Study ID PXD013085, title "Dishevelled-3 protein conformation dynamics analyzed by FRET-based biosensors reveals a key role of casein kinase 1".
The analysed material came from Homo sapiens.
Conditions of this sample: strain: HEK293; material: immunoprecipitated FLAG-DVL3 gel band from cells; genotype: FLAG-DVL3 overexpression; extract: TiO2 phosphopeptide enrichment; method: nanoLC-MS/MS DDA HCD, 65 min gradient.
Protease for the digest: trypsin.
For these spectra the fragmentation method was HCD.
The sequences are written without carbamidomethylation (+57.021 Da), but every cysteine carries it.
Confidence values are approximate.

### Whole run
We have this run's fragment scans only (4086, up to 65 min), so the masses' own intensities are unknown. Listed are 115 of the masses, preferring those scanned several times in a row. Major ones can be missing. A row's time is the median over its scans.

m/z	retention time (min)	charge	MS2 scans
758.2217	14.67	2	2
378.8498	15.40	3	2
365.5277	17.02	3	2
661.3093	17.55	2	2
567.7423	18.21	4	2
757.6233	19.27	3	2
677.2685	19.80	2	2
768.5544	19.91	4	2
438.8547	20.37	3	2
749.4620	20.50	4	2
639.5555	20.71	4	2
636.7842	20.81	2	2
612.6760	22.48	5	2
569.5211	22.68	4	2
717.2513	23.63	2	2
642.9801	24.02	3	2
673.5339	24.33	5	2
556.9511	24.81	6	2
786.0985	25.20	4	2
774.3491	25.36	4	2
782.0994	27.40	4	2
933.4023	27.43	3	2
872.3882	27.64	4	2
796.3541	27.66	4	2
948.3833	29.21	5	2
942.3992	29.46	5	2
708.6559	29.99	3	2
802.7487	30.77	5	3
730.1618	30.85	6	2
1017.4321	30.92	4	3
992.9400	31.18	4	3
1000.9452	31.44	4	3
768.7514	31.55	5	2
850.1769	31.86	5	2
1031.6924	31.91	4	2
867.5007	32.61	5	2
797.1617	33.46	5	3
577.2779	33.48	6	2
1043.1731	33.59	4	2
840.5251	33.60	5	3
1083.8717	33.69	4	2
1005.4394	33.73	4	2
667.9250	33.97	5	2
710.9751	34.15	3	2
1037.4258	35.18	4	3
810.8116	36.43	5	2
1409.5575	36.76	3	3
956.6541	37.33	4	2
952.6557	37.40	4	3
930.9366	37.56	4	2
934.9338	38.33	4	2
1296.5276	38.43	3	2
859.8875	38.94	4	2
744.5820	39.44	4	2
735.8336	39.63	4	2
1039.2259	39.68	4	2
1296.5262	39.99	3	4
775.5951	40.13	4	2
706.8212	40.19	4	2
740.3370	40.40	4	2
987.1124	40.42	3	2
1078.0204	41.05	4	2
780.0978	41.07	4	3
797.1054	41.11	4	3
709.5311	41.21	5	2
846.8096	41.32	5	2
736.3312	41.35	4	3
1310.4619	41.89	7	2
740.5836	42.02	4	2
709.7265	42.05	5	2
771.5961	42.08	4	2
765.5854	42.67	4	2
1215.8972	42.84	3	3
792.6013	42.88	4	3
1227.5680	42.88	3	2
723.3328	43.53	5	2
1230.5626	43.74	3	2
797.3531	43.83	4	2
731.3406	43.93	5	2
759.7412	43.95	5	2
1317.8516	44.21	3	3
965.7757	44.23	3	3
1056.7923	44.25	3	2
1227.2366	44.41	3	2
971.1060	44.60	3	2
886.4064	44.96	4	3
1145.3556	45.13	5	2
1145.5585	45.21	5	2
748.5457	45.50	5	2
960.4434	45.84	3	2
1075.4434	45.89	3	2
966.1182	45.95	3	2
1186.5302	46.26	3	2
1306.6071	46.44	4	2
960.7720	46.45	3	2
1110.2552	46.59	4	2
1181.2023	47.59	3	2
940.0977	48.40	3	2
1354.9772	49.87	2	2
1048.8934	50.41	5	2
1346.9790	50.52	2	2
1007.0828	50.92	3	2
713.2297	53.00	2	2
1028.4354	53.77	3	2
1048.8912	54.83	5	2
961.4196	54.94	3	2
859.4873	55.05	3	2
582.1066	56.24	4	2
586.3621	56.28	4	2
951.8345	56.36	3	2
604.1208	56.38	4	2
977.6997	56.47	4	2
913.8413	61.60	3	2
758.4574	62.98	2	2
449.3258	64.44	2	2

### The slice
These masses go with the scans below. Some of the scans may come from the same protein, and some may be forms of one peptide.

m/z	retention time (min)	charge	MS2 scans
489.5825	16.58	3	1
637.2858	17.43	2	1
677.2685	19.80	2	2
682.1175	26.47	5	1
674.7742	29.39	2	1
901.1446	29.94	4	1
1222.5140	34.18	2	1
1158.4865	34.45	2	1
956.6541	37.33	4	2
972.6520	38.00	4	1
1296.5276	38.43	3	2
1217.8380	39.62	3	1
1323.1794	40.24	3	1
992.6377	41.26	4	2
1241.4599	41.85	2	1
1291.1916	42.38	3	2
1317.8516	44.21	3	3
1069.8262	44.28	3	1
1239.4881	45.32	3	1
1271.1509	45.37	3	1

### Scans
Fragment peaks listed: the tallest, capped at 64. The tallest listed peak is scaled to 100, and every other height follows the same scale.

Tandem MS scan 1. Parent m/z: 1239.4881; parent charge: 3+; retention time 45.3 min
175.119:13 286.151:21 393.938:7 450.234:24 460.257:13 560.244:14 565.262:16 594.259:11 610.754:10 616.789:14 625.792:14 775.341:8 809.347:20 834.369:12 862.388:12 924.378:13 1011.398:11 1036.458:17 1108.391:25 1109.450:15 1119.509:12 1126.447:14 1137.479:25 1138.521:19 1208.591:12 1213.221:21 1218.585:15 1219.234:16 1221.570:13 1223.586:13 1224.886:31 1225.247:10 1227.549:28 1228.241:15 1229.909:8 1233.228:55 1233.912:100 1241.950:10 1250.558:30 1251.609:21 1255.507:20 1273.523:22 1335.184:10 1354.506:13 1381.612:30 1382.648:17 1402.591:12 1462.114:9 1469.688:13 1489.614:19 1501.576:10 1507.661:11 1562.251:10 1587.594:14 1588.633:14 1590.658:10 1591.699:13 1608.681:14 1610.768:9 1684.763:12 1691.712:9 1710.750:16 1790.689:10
Interpreted peaks: y1+ +R (175.119), y4+ +STS (450.234), y5+ +D (565.262), y9+ (1011.398), b2+ +RE (286.151), b7+ (775.341), b11+ (1137.479), b12+ +L (1250.558), b12++ (625.792), b13+ +M (1381.612), y10-H2O+ (1108.391), b11-H2O++ (560.244), b12-H2O++ (616.789)
Possible identities:
1. REPGGYDSSSTLMSSELETTS(+79.97)FFDSDEDDSTSR picked at isotope +1 (confidence 25%)
2. REPGGYDSSSTLMSSELETT(+79.97)SFFDSDEDDSTSR picked at isotope +1 (confidence 20%)
3. REPGGYDSSSTLMSSELET(+79.97)TSFFDSDEDDSTSR picked at isotope +1 (confidence 20%)
4. REPGGYDSSSTLMSS(+79.97)ELETTSFFDSDEDDSTSR picked at isotope +1 (confidence 15%)

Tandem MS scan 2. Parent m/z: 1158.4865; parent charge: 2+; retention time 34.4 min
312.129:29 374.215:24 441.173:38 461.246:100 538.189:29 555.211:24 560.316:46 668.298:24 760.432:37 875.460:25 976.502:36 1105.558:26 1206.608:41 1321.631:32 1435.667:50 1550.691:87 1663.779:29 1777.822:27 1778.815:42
Interpreted peaks: y3+ +AQR (374.215), y4+ +S (461.246), y5+ +V (560.316), y7+ +SL (760.432), y8+ +D (875.460), y9+ +T (976.502), y10+ +E (1105.558), y11+ +T (1206.608), y12+ +D (1321.631), y13+ +N (1435.667), y14+ +D (1550.691), y15+ +L (1663.779), y16+ +N (1777.822), b4-H3PO4+ (312.129), b5-H3PO4+ (441.173), b6-H3PO4+ (555.211), b7-H3PO4+ (668.298), y16+ isotope (1778.815)
Possible identities:
1. GGS(+79.97)QENLDNDTETDSLVSAQR (confidence 99%)

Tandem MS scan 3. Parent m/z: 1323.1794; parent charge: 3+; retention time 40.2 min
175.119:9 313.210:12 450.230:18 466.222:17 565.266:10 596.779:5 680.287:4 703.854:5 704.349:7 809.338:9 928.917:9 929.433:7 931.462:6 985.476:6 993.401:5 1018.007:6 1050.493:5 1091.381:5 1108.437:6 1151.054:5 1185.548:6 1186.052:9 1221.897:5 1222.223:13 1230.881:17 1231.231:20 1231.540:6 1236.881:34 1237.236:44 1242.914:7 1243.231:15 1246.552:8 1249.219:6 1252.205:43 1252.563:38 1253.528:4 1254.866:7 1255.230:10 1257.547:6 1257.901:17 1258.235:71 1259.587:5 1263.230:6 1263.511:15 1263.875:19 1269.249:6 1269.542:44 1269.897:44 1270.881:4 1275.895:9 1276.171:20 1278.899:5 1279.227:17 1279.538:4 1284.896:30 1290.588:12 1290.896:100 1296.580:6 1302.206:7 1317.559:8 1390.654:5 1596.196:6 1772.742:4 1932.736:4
Interpreted peaks: y1+ +R (175.119), y4+ +STS (450.230), y5+ +D (565.266), y6+ +D (680.287), y7+ +E (809.338), b2+ +RR (313.210), b8++ (466.222), b11++ +SSS (596.779), b17++ (928.917), b22-H3PO4++ (1185.548), b22-H3PO4++ isotope (1186.052)
Possible identities:
1. RREPGGYDSSSTLM(+15.99)SSELETTS(+79.97)FFDS(+79.97)DEDDSTSR (confidence 20%)
2. RREPGGYDSSSTLM(+15.99)SSELET(+79.97)TSFFDS(+79.97)DEDDSTSR (confidence 15%)
3. RREPGGYDSSSTLM(+15.99)SSELETT(+79.97)SFFDS(+79.97)DEDDSTSR (confidence 15%)

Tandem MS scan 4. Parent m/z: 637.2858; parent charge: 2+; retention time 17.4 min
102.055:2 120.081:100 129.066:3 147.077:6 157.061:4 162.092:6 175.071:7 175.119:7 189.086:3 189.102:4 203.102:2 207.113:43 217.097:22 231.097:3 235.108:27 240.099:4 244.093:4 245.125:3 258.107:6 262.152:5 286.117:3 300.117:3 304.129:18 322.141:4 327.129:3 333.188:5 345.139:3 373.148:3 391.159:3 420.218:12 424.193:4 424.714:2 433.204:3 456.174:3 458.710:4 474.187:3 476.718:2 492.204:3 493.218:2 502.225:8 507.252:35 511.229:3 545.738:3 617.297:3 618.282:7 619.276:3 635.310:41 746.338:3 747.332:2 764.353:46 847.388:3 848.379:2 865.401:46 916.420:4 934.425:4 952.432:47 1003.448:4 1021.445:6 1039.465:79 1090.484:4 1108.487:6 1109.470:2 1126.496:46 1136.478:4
Interpreted peaks: y1+ +R (175.119), y2+ +S (262.152), y3+ +A (333.188), y4+ +S (420.218), y5+ +S (507.252), y6+ +Q (635.310), y7+ +E (764.353), y8+ +T (865.401), y8++ (433.204), y9+ +S (952.432), y9++ (476.718), y10+ +S (1039.465), y11+ +S (1126.496), b2+ +FS (235.108), b3+ +S (322.141), y2-NH3+ (245.125), y6-H2O+ (617.297), y6-NH3+ (618.282), y7-H2O+ (746.338), y7-NH3+ (747.332), y8-H2O+ (847.388), y8-NH3+ (848.379), y9-H2O+ (934.425), y10-H2O+ (1021.445), y10-H2O++ (511.229), y11-H2O+ (1108.487), y11-NH3+ (1109.470), b2-H2O+ (217.097), b3-H2O+ (304.129), b4-H2O+ (391.159), b5-H2O+ (492.204), a2+ (207.113), internal SS-CO (147.077), internal SS-H2O (157.061), internal SS (175.071), internal ST (189.086), internal TE-CO (203.102), internal TE (231.097), internal EQ-H2O (240.099), internal EQ (258.107), internal EQS-H2O (327.129), internal EQS (345.139), E immonium (102.055), F immonium (120.081)
Possible identities:
1. FSSSTEQSSASR (confidence 99%)

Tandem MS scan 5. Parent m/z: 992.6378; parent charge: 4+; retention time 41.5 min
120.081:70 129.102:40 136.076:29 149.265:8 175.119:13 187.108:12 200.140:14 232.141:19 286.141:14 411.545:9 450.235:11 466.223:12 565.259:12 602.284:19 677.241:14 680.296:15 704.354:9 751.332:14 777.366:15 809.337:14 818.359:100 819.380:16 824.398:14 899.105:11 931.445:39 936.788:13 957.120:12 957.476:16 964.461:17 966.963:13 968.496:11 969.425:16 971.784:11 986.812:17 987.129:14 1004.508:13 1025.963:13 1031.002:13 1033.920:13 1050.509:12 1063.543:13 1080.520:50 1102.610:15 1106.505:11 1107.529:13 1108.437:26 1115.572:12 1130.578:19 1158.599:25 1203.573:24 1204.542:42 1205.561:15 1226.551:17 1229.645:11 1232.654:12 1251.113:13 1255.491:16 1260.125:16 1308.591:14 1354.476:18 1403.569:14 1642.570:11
Interpreted peaks: y1+ +R (175.119), y4+ +STS (450.235), y5+ +D (565.259), y6+ +D (680.296), y7+ +E (809.337), y11++ (677.241), b8+ (931.445), b8++ (466.223), b14++ (777.366), y11-H3PO4+ (1255.491), F immonium (120.081), Y immonium (136.076)
Possible identities:
1. RREPGGYDSSSTLM(+15.99)SSELET(+79.97)TSFFDS(+79.97)DEDDSTSR (confidence 10%)
2. RREPGGYDSSSTLM(+15.99)SS(+79.97)ELETTSFFDS(+79.97)DEDDSTSR (confidence 10%)
3. RREPGGYDSSSTLM(+15.99)SSELETTS(+79.97)FFDS(+79.97)DEDDSTSR (confidence 10%)
4. RREPGGYDSSSTLM(+15.99)SSELETT(+79.97)SFFDS(+79.97)DEDDSTSR (confidence 5%)

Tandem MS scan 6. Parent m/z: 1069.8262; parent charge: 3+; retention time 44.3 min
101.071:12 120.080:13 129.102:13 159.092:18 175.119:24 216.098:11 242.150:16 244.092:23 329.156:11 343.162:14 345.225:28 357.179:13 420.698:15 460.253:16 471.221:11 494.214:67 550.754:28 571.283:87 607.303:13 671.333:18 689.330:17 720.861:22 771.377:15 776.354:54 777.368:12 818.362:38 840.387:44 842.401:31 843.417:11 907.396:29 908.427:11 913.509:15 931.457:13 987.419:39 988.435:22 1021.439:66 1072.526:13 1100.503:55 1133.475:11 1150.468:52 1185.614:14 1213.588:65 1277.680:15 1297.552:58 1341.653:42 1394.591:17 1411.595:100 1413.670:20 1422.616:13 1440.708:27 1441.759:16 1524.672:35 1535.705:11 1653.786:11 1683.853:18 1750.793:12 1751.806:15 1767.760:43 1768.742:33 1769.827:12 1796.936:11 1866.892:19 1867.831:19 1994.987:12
Interpreted peaks: y1+ +R (175.119), y3+ +AV (345.225), y4+ +D (460.253), y6+ +ND (689.330), y7+ +S (776.354), y8+ +M (907.396), y9+ +N (1021.439), y10+ +E (1150.468), y11+ +F (1297.552), y12+ +N (1411.595), y13+ +I (1524.672), y15+ +NE (1767.760), b3+ +DGR (329.156), b5+ +IE (571.283), b8+ +PGD (840.387), b8++ (420.698), b9+ +M(+15.99) (987.419), b9++ (494.214), b10+ +L (1100.503), b10++ (550.754), b11+ +L (1213.588), b11++ (607.303), b12+ +Q (1341.653), b12++ (671.333), b13+ +V (1440.708), b13++ (720.861), b15++ +NE (842.401), y14-H2O++ (818.362), internal NE-CO (216.098), internal LQ (242.150), internal NE (244.092), internal VNE (343.162), internal NEI (357.179), internal QVNE (471.221), Q immonium (101.071), F immonium (120.080)
Possible identities:
1. DGRIEPGDM(+15.99)LLQVNEINFENMSNDDAVR (confidence 99%)

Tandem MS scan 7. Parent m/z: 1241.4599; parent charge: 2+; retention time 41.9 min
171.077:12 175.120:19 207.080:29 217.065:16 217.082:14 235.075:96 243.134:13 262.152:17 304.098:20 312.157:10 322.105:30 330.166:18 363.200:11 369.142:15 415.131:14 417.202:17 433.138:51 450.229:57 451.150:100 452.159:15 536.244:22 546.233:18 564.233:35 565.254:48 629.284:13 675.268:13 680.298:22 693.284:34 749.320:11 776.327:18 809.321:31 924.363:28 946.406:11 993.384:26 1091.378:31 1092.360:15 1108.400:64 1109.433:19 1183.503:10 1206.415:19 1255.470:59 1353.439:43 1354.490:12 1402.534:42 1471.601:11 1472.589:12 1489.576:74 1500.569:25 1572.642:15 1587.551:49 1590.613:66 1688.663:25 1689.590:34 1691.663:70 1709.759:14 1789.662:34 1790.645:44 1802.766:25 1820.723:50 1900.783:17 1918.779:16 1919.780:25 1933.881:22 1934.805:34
Interpreted peaks: y1+ +R (175.120), y2+ +S (262.152), y3+ +T (363.200), y4+ +S (450.229), y5+ +D (565.254), y7+ +ED (809.321), y8+ +D (924.363), y11+ +FDS(+79.97) (1353.439), y13+ +SF (1587.551), y15+ +TT (1789.662), b2+ +M(+15.99)S (235.075), b3+ +S (322.105), b4+ +E (451.150), b5+ +L (564.233), b6+ +E (693.284), y9-H3PO4+ (993.384), y10-H3PO4+ (1108.400), y11-H3PO4+ (1255.470), y12-H3PO4+ (1402.534), y13-H3PO4+ (1489.576), y14-H3PO4+ (1590.613), y15-H3PO4+ (1691.663), y16-H3PO4+ (1820.723), b2-CH4SO+ (171.077), b2-H2O+ (217.065), b3-H2O+ (304.098), b4-H2O+ (433.138), b5-H2O+ (546.233), b6-H2O+ (675.268), b7-H2O+ (776.327), a2+ (207.080), internal SE (217.082), internal EL (243.134), internal SEL-H2O (312.157), internal SEL (330.166)
Possible identities:
1. M(+15.99)SSELETTSFFDS(+79.97)DEDDSTSR (confidence 99%)

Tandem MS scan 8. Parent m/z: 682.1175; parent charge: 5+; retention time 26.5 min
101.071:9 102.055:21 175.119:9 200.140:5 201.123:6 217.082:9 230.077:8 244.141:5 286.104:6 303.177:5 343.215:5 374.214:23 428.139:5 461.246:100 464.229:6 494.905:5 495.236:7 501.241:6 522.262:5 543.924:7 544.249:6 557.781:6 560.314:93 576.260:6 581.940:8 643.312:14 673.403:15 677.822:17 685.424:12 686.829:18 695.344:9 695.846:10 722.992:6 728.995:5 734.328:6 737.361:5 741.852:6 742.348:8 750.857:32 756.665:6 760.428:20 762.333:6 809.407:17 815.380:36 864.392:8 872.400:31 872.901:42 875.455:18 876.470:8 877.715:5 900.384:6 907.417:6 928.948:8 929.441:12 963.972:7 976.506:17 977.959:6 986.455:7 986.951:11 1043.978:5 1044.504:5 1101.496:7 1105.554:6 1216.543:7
Relative to scan 2, this peptide measures about 1090.59 Da heavier. The peaks in common include that scan's y3+, y4+, y5+, y7+, y8+, y9+ and y10+.
Interpreted peaks: y1+ +R (175.119), y2+ +Q (303.177), y3+ +A (374.214), y4+ +S (461.246), y5+ +V (560.314), y6+ +L (673.403), y7+ +S (760.428), y8+ +D (875.455), y9+ +T (976.506), y10+ +E (1105.554), b2+ +SR (244.141), b7+ (809.407), b9++ +PH (522.262), b10++ +A (557.781), b13++ +GGG (643.312), b14++ +S (686.829), b15++ +Q (750.857), b16++ +E (815.380), b16+++ (543.924), b17++ +N (872.400), b17+++ (581.940), b18++ +L (928.948), b19++ +D (986.455), b21+++ +ND (734.328), b14-H2O++ (677.822), b15-H2O++ (741.852), b15-NH3++ (742.348), internal SL (201.123), internal DT (217.082), internal DN (230.077), Q immonium (101.071), E immonium (102.055), b17++ isotope (872.901), b19++ isotope (986.951)
Possible identities:
1. SRPPSFHPHAGGGSQENLDNDTETDSLVSAQR (confidence 99%)

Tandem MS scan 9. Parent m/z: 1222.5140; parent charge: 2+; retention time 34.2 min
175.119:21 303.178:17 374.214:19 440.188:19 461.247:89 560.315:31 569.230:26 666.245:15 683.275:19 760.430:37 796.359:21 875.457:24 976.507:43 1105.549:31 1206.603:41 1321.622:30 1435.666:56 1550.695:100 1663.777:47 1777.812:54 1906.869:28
Relative to scan 2, the neutral mass is about 128.05 Da heavier. Shared peaks include that scan's y9+, y10+, y11+, y12+, y13+, y14+, y15+ and y16+.
Interpreted peaks: y1+ +R (175.119), y2+ +Q (303.178), y3+ +A (374.214), y4+ +S (461.247), y5+ +V (560.315), y7+ +SL (760.430), y8+ +D (875.457), y9+ +T (976.507), y10+ +E (1105.549), y11+ +T (1206.603), y12+ +D (1321.622), y13+ +N (1435.666), y14+ +D (1550.695), y15+ +L (1663.777), y16+ +N (1777.812), y17+ +E (1906.869), b6-H3PO4+ (440.188), b7-H3PO4+ (569.230), b8-H3PO4+ (683.275), b9-H3PO4+ (796.359)
Possible identities:
1. AGGGS(+79.97)QENLDNDTETDSLVSAQR (confidence 99%)

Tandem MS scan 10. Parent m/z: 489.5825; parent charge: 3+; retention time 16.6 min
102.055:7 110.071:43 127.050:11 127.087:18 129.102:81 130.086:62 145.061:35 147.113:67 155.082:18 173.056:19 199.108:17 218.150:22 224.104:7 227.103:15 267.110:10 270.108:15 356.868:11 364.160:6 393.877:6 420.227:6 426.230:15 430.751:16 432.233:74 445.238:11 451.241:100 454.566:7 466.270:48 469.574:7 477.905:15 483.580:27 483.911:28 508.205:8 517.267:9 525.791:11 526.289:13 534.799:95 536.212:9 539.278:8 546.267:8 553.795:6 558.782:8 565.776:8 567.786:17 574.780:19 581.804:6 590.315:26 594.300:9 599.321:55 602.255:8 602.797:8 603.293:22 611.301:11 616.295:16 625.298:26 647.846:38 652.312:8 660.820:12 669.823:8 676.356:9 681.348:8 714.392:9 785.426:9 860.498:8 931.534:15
Interpreted peaks: y1+ +K (147.113), y2+ +A (218.150), y8+ (860.498), y8++ (430.751), y9+ +A (931.534), y9++ (466.270), y10++ +H (534.799), y11++ +E (599.321), y12++ +P (647.846), y12+++ (432.233), y13++ +G (676.356), y13+++ (451.241), b2+ +DG (173.056), b3+ +P (270.108), b5+ +EH (536.212), b10++ (546.267), b11++ +G (574.780), b12++ +T (625.298), b13++ +A (660.820), y1-H2O+ (129.102), y1-NH3+ (130.086), y10-H2O++ (525.791), y10-NH3++ (526.289), y11-H2O++ (590.315), b11-H2O++ (565.776), b12-H2O++ (616.295), b13-NH3++ (652.312), a2+ (145.061), precursor-H2O+++ (483.580), precursor-NH3+++ (483.911), internal GP-CO (127.087), internal GP (155.082), internal PE-CO (199.108), internal PE (227.103), internal EH (267.110), internal PEH (364.160), E immonium (102.055), H immonium (110.071)
Possible identities:
1. DGPEHATRLNGTAK (confidence 99%)

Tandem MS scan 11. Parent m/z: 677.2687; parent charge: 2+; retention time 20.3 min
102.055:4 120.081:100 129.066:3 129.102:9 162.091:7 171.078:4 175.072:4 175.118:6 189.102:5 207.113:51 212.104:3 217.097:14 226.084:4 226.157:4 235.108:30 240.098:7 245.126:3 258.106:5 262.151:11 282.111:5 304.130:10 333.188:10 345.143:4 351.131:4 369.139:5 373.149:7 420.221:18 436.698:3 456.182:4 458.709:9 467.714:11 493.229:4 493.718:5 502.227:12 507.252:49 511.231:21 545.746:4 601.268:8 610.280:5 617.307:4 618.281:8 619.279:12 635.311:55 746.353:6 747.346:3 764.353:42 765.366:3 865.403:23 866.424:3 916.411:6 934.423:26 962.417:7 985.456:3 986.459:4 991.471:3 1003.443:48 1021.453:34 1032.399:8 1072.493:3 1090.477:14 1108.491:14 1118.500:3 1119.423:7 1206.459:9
Relative to scan 4, this peptide measures about 79.97 Da heavier. Recurring here: that scan's y1+, y2+, y3+, y4+, y5+, y6+, y7+ and y8+. Shifted by that mass: that scan's y9+ to 1032.399, y10+ to 1119.423, y11+ to 1206.459.
Interpreted peaks: y1+ +R (175.118), y2+ +S (262.151), y3+ +A (333.188), y4+ +S (420.221), y5+ +S (507.252), y6+ +Q (635.311), y7+ +E (764.353), y8+ +T (865.403), y9+ +S(+79.97) (1032.399), y10+ +S (1119.423), y11+ +S (1206.459), b2+ +FS (235.108), y2-NH3+ (245.126), y6-NH3+ (618.281), y9-H3PO4+ (934.423), y9-H3PO4++ (467.714), y10-H3PO4+ (1021.453), y10-H3PO4++ (511.231), y11-H3PO4+ (1108.491), b2-H2O+ (217.097), b3-H2O+ (304.130), a2+ (207.113), internal SS (175.072), internal EQ-H2O (240.098), internal EQ (258.106), E immonium (102.055), F immonium (120.081)
Possible identities:
1. FSSS(+79.97)TEQSSASR (confidence 99%)

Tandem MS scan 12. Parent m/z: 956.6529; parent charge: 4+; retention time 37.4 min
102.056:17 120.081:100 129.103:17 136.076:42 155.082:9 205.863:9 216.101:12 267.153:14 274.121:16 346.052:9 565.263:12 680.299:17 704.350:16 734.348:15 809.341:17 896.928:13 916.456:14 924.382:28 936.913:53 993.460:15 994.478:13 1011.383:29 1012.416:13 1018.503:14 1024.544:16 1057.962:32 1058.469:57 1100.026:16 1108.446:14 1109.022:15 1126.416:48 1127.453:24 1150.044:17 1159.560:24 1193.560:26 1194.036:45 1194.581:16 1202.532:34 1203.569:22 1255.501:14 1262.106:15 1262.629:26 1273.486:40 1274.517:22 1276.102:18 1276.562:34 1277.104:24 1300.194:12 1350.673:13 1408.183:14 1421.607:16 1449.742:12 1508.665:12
Interpreted peaks: y5+ (565.263), y7+ +ED (809.341), y9+ +SD (1011.383), y10+ +D (1126.416), y11+ +F (1273.486), b17++ (936.913), b18++ +L (993.460), b19++ +E (1057.962), b22++ +TTS (1202.532), b12-NH3+ (1276.562), b22-NH3++ (1194.036), internal PG (155.082), E immonium (102.056), F immonium (120.081), Y immonium (136.076), b19++ isotope (1058.469)
Possible identities:
1. RREPGGYDSSSTLM(+31.99)SSELETTSFFDSDEDDSTSR (confidence 35%)

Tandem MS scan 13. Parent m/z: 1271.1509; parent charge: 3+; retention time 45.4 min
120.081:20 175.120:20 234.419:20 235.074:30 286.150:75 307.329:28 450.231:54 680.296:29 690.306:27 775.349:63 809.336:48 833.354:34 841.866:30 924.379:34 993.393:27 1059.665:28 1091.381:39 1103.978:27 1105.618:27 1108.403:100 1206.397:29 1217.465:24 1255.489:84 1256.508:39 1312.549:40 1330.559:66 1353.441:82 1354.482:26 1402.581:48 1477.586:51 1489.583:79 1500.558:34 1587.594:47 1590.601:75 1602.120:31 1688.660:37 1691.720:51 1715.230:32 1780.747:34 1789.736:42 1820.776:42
Interpreted peaks: y1+ +R (175.120), y4+ +STS (450.231), y6+ +DD (680.296), y7+ +E (809.336), y8+ +D (924.379), y9+ +S(+79.97) (1091.381), y10+ +D (1206.397), y11+ +F (1353.441), y12+ +F (1500.558), y13+ +S (1587.594), b2+ +RE (286.150), b7+ (775.349), b11+ (1217.465), b12+ +L (1330.559), b13+ +M(+15.99) (1477.586), y9-H3PO4+ (993.393), y10-H3PO4+ (1108.403), y11-H3PO4+ (1255.489), y12-H3PO4+ (1402.581), y13-H3PO4+ (1489.583), y15-H3PO4+ (1691.720), b12-H2O+ (1312.549), b13-H3PO4++ (690.306), b16-H3PO4++ (841.866), b20-H2O++ (1103.978), F immonium (120.081)
Possible identities:
1. REPGGYDSS(+79.97)STLM(+15.99)SSELETTSFFDS(+79.97)DEDDSTSR (confidence 30%)
2. REPGGYDS(+79.97)SSTLM(+15.99)SSELETTSFFDS(+79.97)DEDDSTSR (confidence 25%)
3. REPGGYDSSS(+79.97)TLM(+15.99)SSELETTSFFDS(+79.97)DEDDSTSR (confidence 25%)
4. REPGGYDSSST(+79.97)LM(+15.99)SSELETTSFFDS(+79.97)DEDDSTSR (confidence 10%)

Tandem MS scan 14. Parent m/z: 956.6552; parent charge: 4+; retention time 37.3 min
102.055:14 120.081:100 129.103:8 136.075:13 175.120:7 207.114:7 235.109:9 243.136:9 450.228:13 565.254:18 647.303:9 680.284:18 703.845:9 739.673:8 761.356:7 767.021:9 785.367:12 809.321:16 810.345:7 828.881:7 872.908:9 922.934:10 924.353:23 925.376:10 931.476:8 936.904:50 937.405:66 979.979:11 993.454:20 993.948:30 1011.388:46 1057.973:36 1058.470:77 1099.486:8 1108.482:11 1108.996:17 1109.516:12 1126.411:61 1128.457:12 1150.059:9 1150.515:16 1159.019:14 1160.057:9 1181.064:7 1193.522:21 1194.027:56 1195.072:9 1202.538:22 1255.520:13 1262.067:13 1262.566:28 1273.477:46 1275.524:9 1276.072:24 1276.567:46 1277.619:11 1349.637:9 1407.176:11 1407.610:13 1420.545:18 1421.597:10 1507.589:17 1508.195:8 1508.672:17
Compared with scan 7, the neutral mass is about 1341.69 Da heavier. Shared peaks include that scan's y1+, y4+, y5+, y7+ and y8+.
Interpreted peaks: y1+ +R (175.120), y4+ +STS (450.228), y5+ +D (565.254), y6+ +D (680.284), y7+ +E (809.321), y8+ +D (924.353), y9+ +S (1011.388), y10+ +D (1126.411), y11+ +F (1273.477), y12+ +F (1420.545), y13+ +S (1507.589), b12++ (647.303), b13++ +L (703.845), b14++ +M(+31.99) (785.367), b15++ +S (828.881), b17++ +SE (936.904), b18++ +L (993.454), b19++ +E (1057.973), b20++ +T (1108.482), b21++ +T (1159.019), b22++ +S (1202.538), b23++ +F (1276.072), b12-NH3+ (1276.567), b20-H2O++ (1099.486), b21-NH3++ (1150.515), b22-H2O++ (1193.522), b22-NH3++ (1194.027), internal SF-CO (207.114), internal SF (235.109), internal EL (243.136), E immonium (102.055), F immonium (120.081), Y immonium (136.075), b17++ isotope (937.405), b18++ isotope (993.948), b19++ isotope (1058.470)
Possible identities:
1. RREPGGYDSSSTLM(+31.99)SSELETTSFFDSDEDDSTSR (confidence 85%)

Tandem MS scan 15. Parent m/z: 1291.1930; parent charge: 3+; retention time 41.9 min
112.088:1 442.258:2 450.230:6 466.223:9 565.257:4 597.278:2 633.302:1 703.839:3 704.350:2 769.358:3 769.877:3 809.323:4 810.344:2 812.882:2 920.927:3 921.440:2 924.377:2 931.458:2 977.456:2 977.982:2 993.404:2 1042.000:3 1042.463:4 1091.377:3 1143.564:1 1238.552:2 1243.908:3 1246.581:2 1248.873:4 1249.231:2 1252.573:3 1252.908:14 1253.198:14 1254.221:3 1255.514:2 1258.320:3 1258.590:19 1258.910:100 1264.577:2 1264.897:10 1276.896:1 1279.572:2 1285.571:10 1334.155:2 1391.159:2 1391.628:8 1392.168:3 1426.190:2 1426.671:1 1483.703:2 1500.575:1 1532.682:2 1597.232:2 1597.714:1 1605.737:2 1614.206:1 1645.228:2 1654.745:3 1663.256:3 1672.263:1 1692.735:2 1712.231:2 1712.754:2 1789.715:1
Interpreted peaks: y4+ (450.230), y5+ +D (565.257), y7+ +ED (809.323), b3+ +RRE (442.258), b8++ (466.223), b13++ (703.839), b14++ +M (769.358), b15++ +S (812.882), b17++ +SE (920.927), b18++ +L (977.456), R-NH3 immonium (112.088)
Possible identities:
1. RREPGGYDSSSTLMSSELETTSFFDS(+79.97)DEDDSTSR (confidence 45%)
2. RREPGGYDSSSTLMSSELETTS(+79.97)FFDSDEDDSTSR (confidence 20%)
3. RREPGGYDSSSTLMSSELETT(+79.97)SFFDSDEDDSTSR (confidence 15%)
4. RREPGGYDSSSTLMSSELET(+79.97)TSFFDSDEDDSTSR (confidence 10%)

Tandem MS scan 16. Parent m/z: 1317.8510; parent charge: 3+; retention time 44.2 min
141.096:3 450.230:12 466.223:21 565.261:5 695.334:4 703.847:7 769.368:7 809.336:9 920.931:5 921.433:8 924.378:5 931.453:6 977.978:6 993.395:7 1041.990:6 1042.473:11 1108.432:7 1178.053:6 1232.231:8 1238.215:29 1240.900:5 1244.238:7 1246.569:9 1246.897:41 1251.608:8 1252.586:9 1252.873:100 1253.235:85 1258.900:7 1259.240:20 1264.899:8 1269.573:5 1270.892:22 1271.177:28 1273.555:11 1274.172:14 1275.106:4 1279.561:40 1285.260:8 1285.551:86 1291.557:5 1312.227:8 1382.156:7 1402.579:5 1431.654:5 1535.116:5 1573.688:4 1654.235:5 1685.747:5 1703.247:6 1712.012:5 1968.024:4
Interpreted peaks: y4+ (450.230), y5+ +D (565.261), y7+ +ED (809.336), y8+ +D (924.378), b8+ (931.453), b8++ (466.223), b13++ (703.847), b14++ +M (769.368), b17++ +SSE (920.931), b19++ +LE (1041.990), y9-H3PO4+ (993.395), y10-H3PO4+ (1108.432), y12-H3PO4+ (1402.579), b13-NH3++ (695.334), b23-NH3++ (1291.557), b25-H3PO4++ (1382.156), b17++ isotope (921.433)
Possible identities:
1. RREPGGYDSSSTLMSSELETTS(+79.97)FFDS(+79.97)DEDDSTSR (confidence 25%)
2. RREPGGYDSSSTLMSSELET(+79.97)TSFFDS(+79.97)DEDDSTSR (confidence 15%)
3. RREPGGYDSSSTLMSSELETT(+79.97)SFFDS(+79.97)DEDDSTSR (confidence 15%)

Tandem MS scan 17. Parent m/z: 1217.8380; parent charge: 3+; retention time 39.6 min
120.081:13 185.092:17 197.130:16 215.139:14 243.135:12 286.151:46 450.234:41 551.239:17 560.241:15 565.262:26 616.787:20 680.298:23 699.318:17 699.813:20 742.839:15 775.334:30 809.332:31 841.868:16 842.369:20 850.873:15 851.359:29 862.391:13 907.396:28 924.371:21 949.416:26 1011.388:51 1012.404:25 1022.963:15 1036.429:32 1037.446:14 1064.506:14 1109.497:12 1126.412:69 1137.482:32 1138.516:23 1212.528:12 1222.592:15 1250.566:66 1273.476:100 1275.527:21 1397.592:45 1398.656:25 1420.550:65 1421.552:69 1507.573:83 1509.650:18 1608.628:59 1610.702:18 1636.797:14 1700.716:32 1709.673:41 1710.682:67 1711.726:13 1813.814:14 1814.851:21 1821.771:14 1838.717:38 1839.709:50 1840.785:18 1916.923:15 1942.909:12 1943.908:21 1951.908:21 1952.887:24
Relative to scan 7, the neutral mass is about 1169.59 Da heavier. Shared peaks include scan 7's y4+, y5+, y7+ and y8+.
Interpreted peaks: y4+ (450.234), y5+ +D (565.262), y7+ +ED (809.332), y8+ +D (924.371), y9+ +S (1011.388), y10+ +D (1126.412), y11+ +F (1273.476), y12+ +F (1420.550), y13+ +S (1507.573), y14+ +T (1608.628), y15+ +T (1709.673), y16+ +E (1838.717), b2+ +RE (286.151), b7+ (775.334), b9+ +SS (949.416), b10+ +S (1036.429), b11+ +T (1137.482), b12+ +L (1250.566), b13+ +M(+15.99) (1397.592), b16+ +SSE (1700.716), b16++ (850.873), b17+ +L (1813.814), b17++ (907.396), b11-H2O++ (560.241), b12-H2O++ (616.787), b16-H2O++ (841.868), internal TL-H2O (197.130), internal TL (215.139), internal EL (243.135), F immonium (120.081), b16-H2O++ isotope (842.369), y12+ isotope (1421.552), y15+ isotope (1710.682), y16+ isotope (1839.709)
Possible identities:
1. REPGGYDSSSTLM(+15.99)SSELETTSFFDSDEDDSTSR (confidence 99%)

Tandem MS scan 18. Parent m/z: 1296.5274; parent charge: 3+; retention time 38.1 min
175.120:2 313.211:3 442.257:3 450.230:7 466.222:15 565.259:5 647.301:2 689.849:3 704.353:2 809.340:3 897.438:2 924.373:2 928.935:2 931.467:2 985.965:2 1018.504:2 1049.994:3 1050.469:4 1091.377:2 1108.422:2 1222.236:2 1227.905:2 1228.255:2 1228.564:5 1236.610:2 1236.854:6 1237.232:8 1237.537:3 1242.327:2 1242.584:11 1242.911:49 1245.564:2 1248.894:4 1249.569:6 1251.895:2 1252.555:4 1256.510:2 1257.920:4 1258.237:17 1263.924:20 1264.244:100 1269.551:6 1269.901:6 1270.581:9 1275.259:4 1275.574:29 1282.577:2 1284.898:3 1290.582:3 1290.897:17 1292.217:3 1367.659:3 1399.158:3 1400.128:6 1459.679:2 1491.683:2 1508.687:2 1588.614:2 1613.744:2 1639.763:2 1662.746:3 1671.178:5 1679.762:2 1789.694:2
Relative to scan 7, the neutral mass is about 1405.66 Da heavier. Recurring here: that scan's y1+, y4+, y5+, y7+ and y8+.
Interpreted peaks: y1+ +R (175.120), y4+ +STS (450.230), y5+ +D (565.259), y7+ +ED (809.340), y8+ +D (924.373), y9+ +S(+79.97) (1091.377), b2+ +RR (313.211), b3+ +E (442.257), b8++ (466.222), b12++ (647.301), b19++ (1049.994), y10-H3PO4+ (1108.422), b12-H2O+ (1275.574)
Possible identities:
1. RREPGGYDSSSTLM(+15.99)SSELETTSFFDS(+79.97)DEDDSTSR (confidence 70%)
2. RREPGGYDSSSTLM(+15.99)SSELETTS(+79.97)FFDSDEDDSTSR (confidence 5%)

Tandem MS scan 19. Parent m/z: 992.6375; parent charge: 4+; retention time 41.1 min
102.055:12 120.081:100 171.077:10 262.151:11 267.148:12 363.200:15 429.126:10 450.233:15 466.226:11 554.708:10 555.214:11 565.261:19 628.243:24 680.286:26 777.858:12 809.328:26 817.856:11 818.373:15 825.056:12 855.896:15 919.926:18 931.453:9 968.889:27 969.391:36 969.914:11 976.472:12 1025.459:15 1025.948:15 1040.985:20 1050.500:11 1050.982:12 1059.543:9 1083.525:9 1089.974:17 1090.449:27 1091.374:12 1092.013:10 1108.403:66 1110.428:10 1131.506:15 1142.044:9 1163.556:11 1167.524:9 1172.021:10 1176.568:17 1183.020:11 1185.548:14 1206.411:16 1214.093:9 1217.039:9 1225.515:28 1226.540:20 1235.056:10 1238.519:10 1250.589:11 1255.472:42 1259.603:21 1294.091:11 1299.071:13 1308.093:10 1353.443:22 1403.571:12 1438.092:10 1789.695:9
Interpreted peaks: y2+ +SR (262.151), y3+ +T (363.200), y4+ +S (450.233), y5+ +D (565.261), y6+ +D (680.286), y7+ +E (809.328), y9+ +S(+79.97)D (1091.374), y11+ +FD (1353.443), b8+ (931.453), b8++ (466.226), b17++ (968.889), b19++ +LE (1089.974), y10-H3PO4+ (1108.403), y10-H3PO4++ (554.708), y11-H3PO4+ (1255.472), y11-H3PO4++ (628.243), b16-H2O+ (1789.695), b19-H3PO4++ (1040.985), b22-H3PO4++ (1185.548), b22-H2O++ (1225.515), b23-H2O++ (1299.071), E immonium (102.055), F immonium (120.081), y10-H3PO4++ isotope (555.214), b17++ isotope (969.391)
Possible identities:
1. RREPGGYDSSSTLM(+15.99)S(+79.97)SELETTSFFDS(+79.97)DEDDSTSR (confidence 25%)
2. RREPGGYDSSSTLM(+15.99)SS(+79.97)ELETTSFFDS(+79.97)DEDDSTSR (confidence 15%)
3. RREPGGYDSSST(+79.97)LM(+15.99)SSELETTSFFDS(+79.97)DEDDSTSR (confidence 15%)
4. RREPGGYDSSS(+79.97)TLM(+15.99)SSELETTSFFDS(+79.97)DEDDSTSR (confidence 10%)

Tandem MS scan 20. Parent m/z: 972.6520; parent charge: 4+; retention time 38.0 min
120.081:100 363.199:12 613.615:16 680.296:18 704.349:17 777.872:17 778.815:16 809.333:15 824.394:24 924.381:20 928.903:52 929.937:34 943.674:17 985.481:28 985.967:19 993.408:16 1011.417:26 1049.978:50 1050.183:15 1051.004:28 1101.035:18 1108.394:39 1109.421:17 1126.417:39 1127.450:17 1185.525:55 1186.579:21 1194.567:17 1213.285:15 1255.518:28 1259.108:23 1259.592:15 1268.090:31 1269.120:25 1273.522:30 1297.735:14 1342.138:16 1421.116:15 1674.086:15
Interpreted peaks: y3+ +TSR (363.199), y6+ +DDS (680.296), y7+ +E (809.333), y10+ +DSD (1126.417), b17++ (928.903), b19++ +LE (1049.978), y10-H2O+ (1108.394), b22-H3PO4++ (1185.525), F immonium (120.081)
Possible identities:
1. RREPGGYDSSSTLM(+15.99)SSELETTS(+79.97)FFDSDEDDSTSR (confidence 25%)
2. RREPGGYDSSSTLM(+15.99)SSELETT(+79.97)SFFDSDEDDSTSR (confidence 10%)
3. RREPGGYDSSSTLM(+15.99)SSELET(+79.97)TSFFDSDEDDSTSR (confidence 10%)
4. RREPGGYDSSSTLM(+15.99)SSELETTSFFDS(+79.97)DEDDSTSR (confidence 10%)

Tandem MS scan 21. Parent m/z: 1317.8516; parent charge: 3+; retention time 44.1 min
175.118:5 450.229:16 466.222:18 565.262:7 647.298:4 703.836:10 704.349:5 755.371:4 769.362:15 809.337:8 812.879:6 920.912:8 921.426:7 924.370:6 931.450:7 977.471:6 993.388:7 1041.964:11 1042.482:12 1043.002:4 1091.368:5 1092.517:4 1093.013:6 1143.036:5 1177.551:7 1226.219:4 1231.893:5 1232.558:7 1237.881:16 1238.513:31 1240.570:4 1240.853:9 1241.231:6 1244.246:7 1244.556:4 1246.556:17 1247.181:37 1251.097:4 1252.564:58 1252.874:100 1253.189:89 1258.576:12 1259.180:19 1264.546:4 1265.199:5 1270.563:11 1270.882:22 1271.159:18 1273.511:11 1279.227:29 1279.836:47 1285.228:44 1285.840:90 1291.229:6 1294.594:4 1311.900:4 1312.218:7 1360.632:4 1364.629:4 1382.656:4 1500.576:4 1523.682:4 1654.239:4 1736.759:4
Compared with scan 14, the neutral mass is about 127.94 Da heavier. The peaks in common include that scan's b12++, b13++, y1+, y4+, y5+, y7+ and y8+.
Interpreted peaks: y1+ +R (175.118), y4+ +STS (450.229), y5+ +D (565.262), y7+ +ED (809.337), y8+ +D (924.370), y9+ +S(+79.97) (1091.368), b8+ (931.450), b8++ (466.222), b12++ (647.298), b13++ +L (703.836), b14++ +M (769.362), b15++ +S (812.879), b17++ +SE (920.912), b18++ +L (977.471), b19++ +E (1041.964), b20++ +T (1092.517), b21++ +T (1143.036), y9-H3PO4+ (993.388), b22-H3PO4++ (1177.551), b23-H3PO4++ (1251.097), precursor-H3PO4+++ (1285.228), b20++ isotope (1093.013)
Possible identities:
1. RREPGGYDSSSTLMSSELETTS(+79.97)FFDS(+79.97)DEDDSTSR (confidence 75%)
2. RREPGGYDSSSTLMSSELETT(+79.97)SFFDS(+79.97)DEDDSTSR (confidence 15%)
3. RREPGGYDSSSTLMSSELET(+79.97)TSFFDS(+79.97)DEDDSTSR (confidence 5%)

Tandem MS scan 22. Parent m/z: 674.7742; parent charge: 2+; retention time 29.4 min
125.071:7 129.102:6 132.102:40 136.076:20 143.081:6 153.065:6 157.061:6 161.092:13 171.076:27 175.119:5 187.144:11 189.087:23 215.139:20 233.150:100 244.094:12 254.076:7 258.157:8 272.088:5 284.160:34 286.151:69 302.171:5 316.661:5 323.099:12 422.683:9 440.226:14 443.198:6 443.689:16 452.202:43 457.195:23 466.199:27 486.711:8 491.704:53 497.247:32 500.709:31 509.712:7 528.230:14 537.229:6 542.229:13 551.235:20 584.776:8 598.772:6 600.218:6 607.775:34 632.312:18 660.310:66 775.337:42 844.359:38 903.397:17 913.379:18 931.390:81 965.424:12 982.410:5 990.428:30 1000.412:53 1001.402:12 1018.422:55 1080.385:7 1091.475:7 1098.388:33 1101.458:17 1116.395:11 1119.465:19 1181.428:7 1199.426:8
Interpreted peaks: y1+ +L (132.102), y2+ +T (233.150), b2+ +RE (286.151), b4+ +PG (440.226), b5+ +G (497.247), b6+ +Y (660.310), b7+ +D (775.337), b10+ +S(+79.97)SS (1116.395), y2-H2O+ (215.139), y3-H2O+ (302.171), y10-H3PO4+ (965.424), b8-H3PO4+ (844.359), b8-H3PO4++ (422.683), b9-H3PO4+ (931.390), b9-H3PO4++ (466.199), b10-H3PO4+ (1018.422), b10-H2O+ (1098.388), b10-H3PO4++ (509.712), b11-H3PO4+ (1119.465), b11-H2O+ (1199.426), b11-H2O++ (600.218), a2+ (258.157), a6+ (632.312), internal ST-CO (161.092), internal ST-H2O (171.076), internal ST (189.087), Y immonium (136.076)
Possible identities:
1. REPGGYDS(+79.97)SSTL (confidence 95%)

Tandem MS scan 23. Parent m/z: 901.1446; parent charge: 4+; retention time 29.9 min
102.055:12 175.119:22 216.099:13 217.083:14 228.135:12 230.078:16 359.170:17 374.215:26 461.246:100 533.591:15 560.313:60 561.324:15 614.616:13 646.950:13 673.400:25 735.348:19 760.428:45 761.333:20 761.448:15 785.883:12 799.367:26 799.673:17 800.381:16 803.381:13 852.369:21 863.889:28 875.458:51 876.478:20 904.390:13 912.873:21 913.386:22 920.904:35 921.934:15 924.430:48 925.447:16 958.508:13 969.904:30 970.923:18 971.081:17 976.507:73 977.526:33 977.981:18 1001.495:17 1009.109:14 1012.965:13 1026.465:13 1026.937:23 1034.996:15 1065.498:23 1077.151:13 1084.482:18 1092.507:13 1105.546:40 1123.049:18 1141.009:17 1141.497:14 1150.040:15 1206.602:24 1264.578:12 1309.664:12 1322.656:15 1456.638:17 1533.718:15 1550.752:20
Against scan 9, the neutral mass is about 1157.54 Da heavier. Recurring here: scan 9's y3+, y4+, y5+, y7+, y8+, y9+, y10+ and y11+.
Interpreted peaks: y1+ +R (175.119), y3+ +AQ (374.215), y4+ +S (461.246), y5+ +V (560.313), y6+ +L (673.400), y7+ +S (760.428), y8+ +D (875.458), y9+ +T (976.507), y10+ +E (1105.546), y11+ +T (1206.602), b3+ +DSR (359.170), b8+ (924.430), b17++ (912.873), b18++ +N (969.904), y9-H2O+ (958.508), b15-H3PO4++ (735.348), b16-H3PO4++ (799.367), b17-H3PO4++ (863.889), b18-H3PO4++ (920.904), internal DT (217.083), internal NL (228.135), internal DN (230.078), E immonium (102.055)
Possible identities:
1. DSRPPSFHPHAGGGS(+79.97)QENLDNDTETDSLVSAQR (confidence 95%)

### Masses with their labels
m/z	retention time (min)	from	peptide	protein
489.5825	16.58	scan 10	DGPEHATRLNGTAK	DVL3
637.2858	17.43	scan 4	FSSSTEQSSASR	DVL3 (or a close relative)
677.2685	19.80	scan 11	FSSS(+79.97)TEQSSASR	DVL3 (or a close relative)
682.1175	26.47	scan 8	SRPPSFHPHAGGGSQENLDNDTETDSLVSAQR	DVL3
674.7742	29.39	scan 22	REPGGYDS(+79.97)SSTL	DVL3
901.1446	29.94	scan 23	DSRPPSFHPHAGGGS(+79.97)QENLDNDTETDSLVSAQR	DVL3
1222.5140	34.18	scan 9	AGGGS(+79.97)QENLDNDTETDSLVSAQR	DVL3
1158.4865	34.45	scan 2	GGS(+79.97)QENLDNDTETDSLVSAQR	DVL3
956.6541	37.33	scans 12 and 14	RREPGGYDSSSTLM(+31.99)SSELETTSFFDSDEDDSTSR	DVL3
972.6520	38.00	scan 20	RREPGGYDSSSTLM(+15.99)SSELETTS(+79.97)FFDSDEDDSTSR (only a guess)	DVL3, if the peptide is right
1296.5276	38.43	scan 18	RREPGGYDSSSTLM(+15.99)SSELETTSFFDS(+79.97)DEDDSTSR (uncertain)	DVL3, if the peptide is right
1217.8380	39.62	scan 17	REPGGYDSSSTLM(+15.99)SSELETTSFFDSDEDDSTSR	DVL3
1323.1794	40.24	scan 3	RREPGGYDSSSTLM(+15.99)SSELETTS(+79.97)FFDS(+79.97)DEDDSTSR (only a guess)	DVL3, if the peptide is right
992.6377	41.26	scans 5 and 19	RREPGGYDSSSTLM(+15.99)S(+79.97)SELETTSFFDS(+79.97)DEDDSTSR (only a guess)	DVL3, if the peptide is right
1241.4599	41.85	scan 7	M(+15.99)SSELETTSFFDS(+79.97)DEDDSTSR	DVL3
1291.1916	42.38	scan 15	RREPGGYDSSSTLMSSELETTSFFDS(+79.97)DEDDSTSR (site uncertain)	DVL3
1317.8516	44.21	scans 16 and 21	RREPGGYDSSSTLMSSELETTS(+79.97)FFDS(+79.97)DEDDSTSR (site uncertain)	DVL3
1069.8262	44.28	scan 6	DGRIEPGDM(+15.99)LLQVNEINFENMSNDDAVR	DVL3
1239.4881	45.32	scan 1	REPGGYDSSSTLMSSELETTS(+79.97)FFDSDEDDSTSR picked at isotope +1 (only a guess)	DVL3, if the peptide is right
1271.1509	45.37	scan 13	REPGGYDSS(+79.97)STLM(+15.99)SSELETTSFFDS(+79.97)DEDDSTSR (site uncertain)	DVL3

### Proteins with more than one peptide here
- Scans 2, 4, 6, 7, 8, 9, 10, 11, 13, 14, 15, 17, 21, 22 and 23: 11 peptides of Segment polarity protein dishevelled homolog DVL-3 (DVL3, Q92997). These scans cover residues 111-143, 150-163, 167-212 and 290-317 of its 716 residues. 1 of the peptides could also come from a close relative. Scans 1, 3, 5, 12, 16, 18, 19 and 20 may belong here too.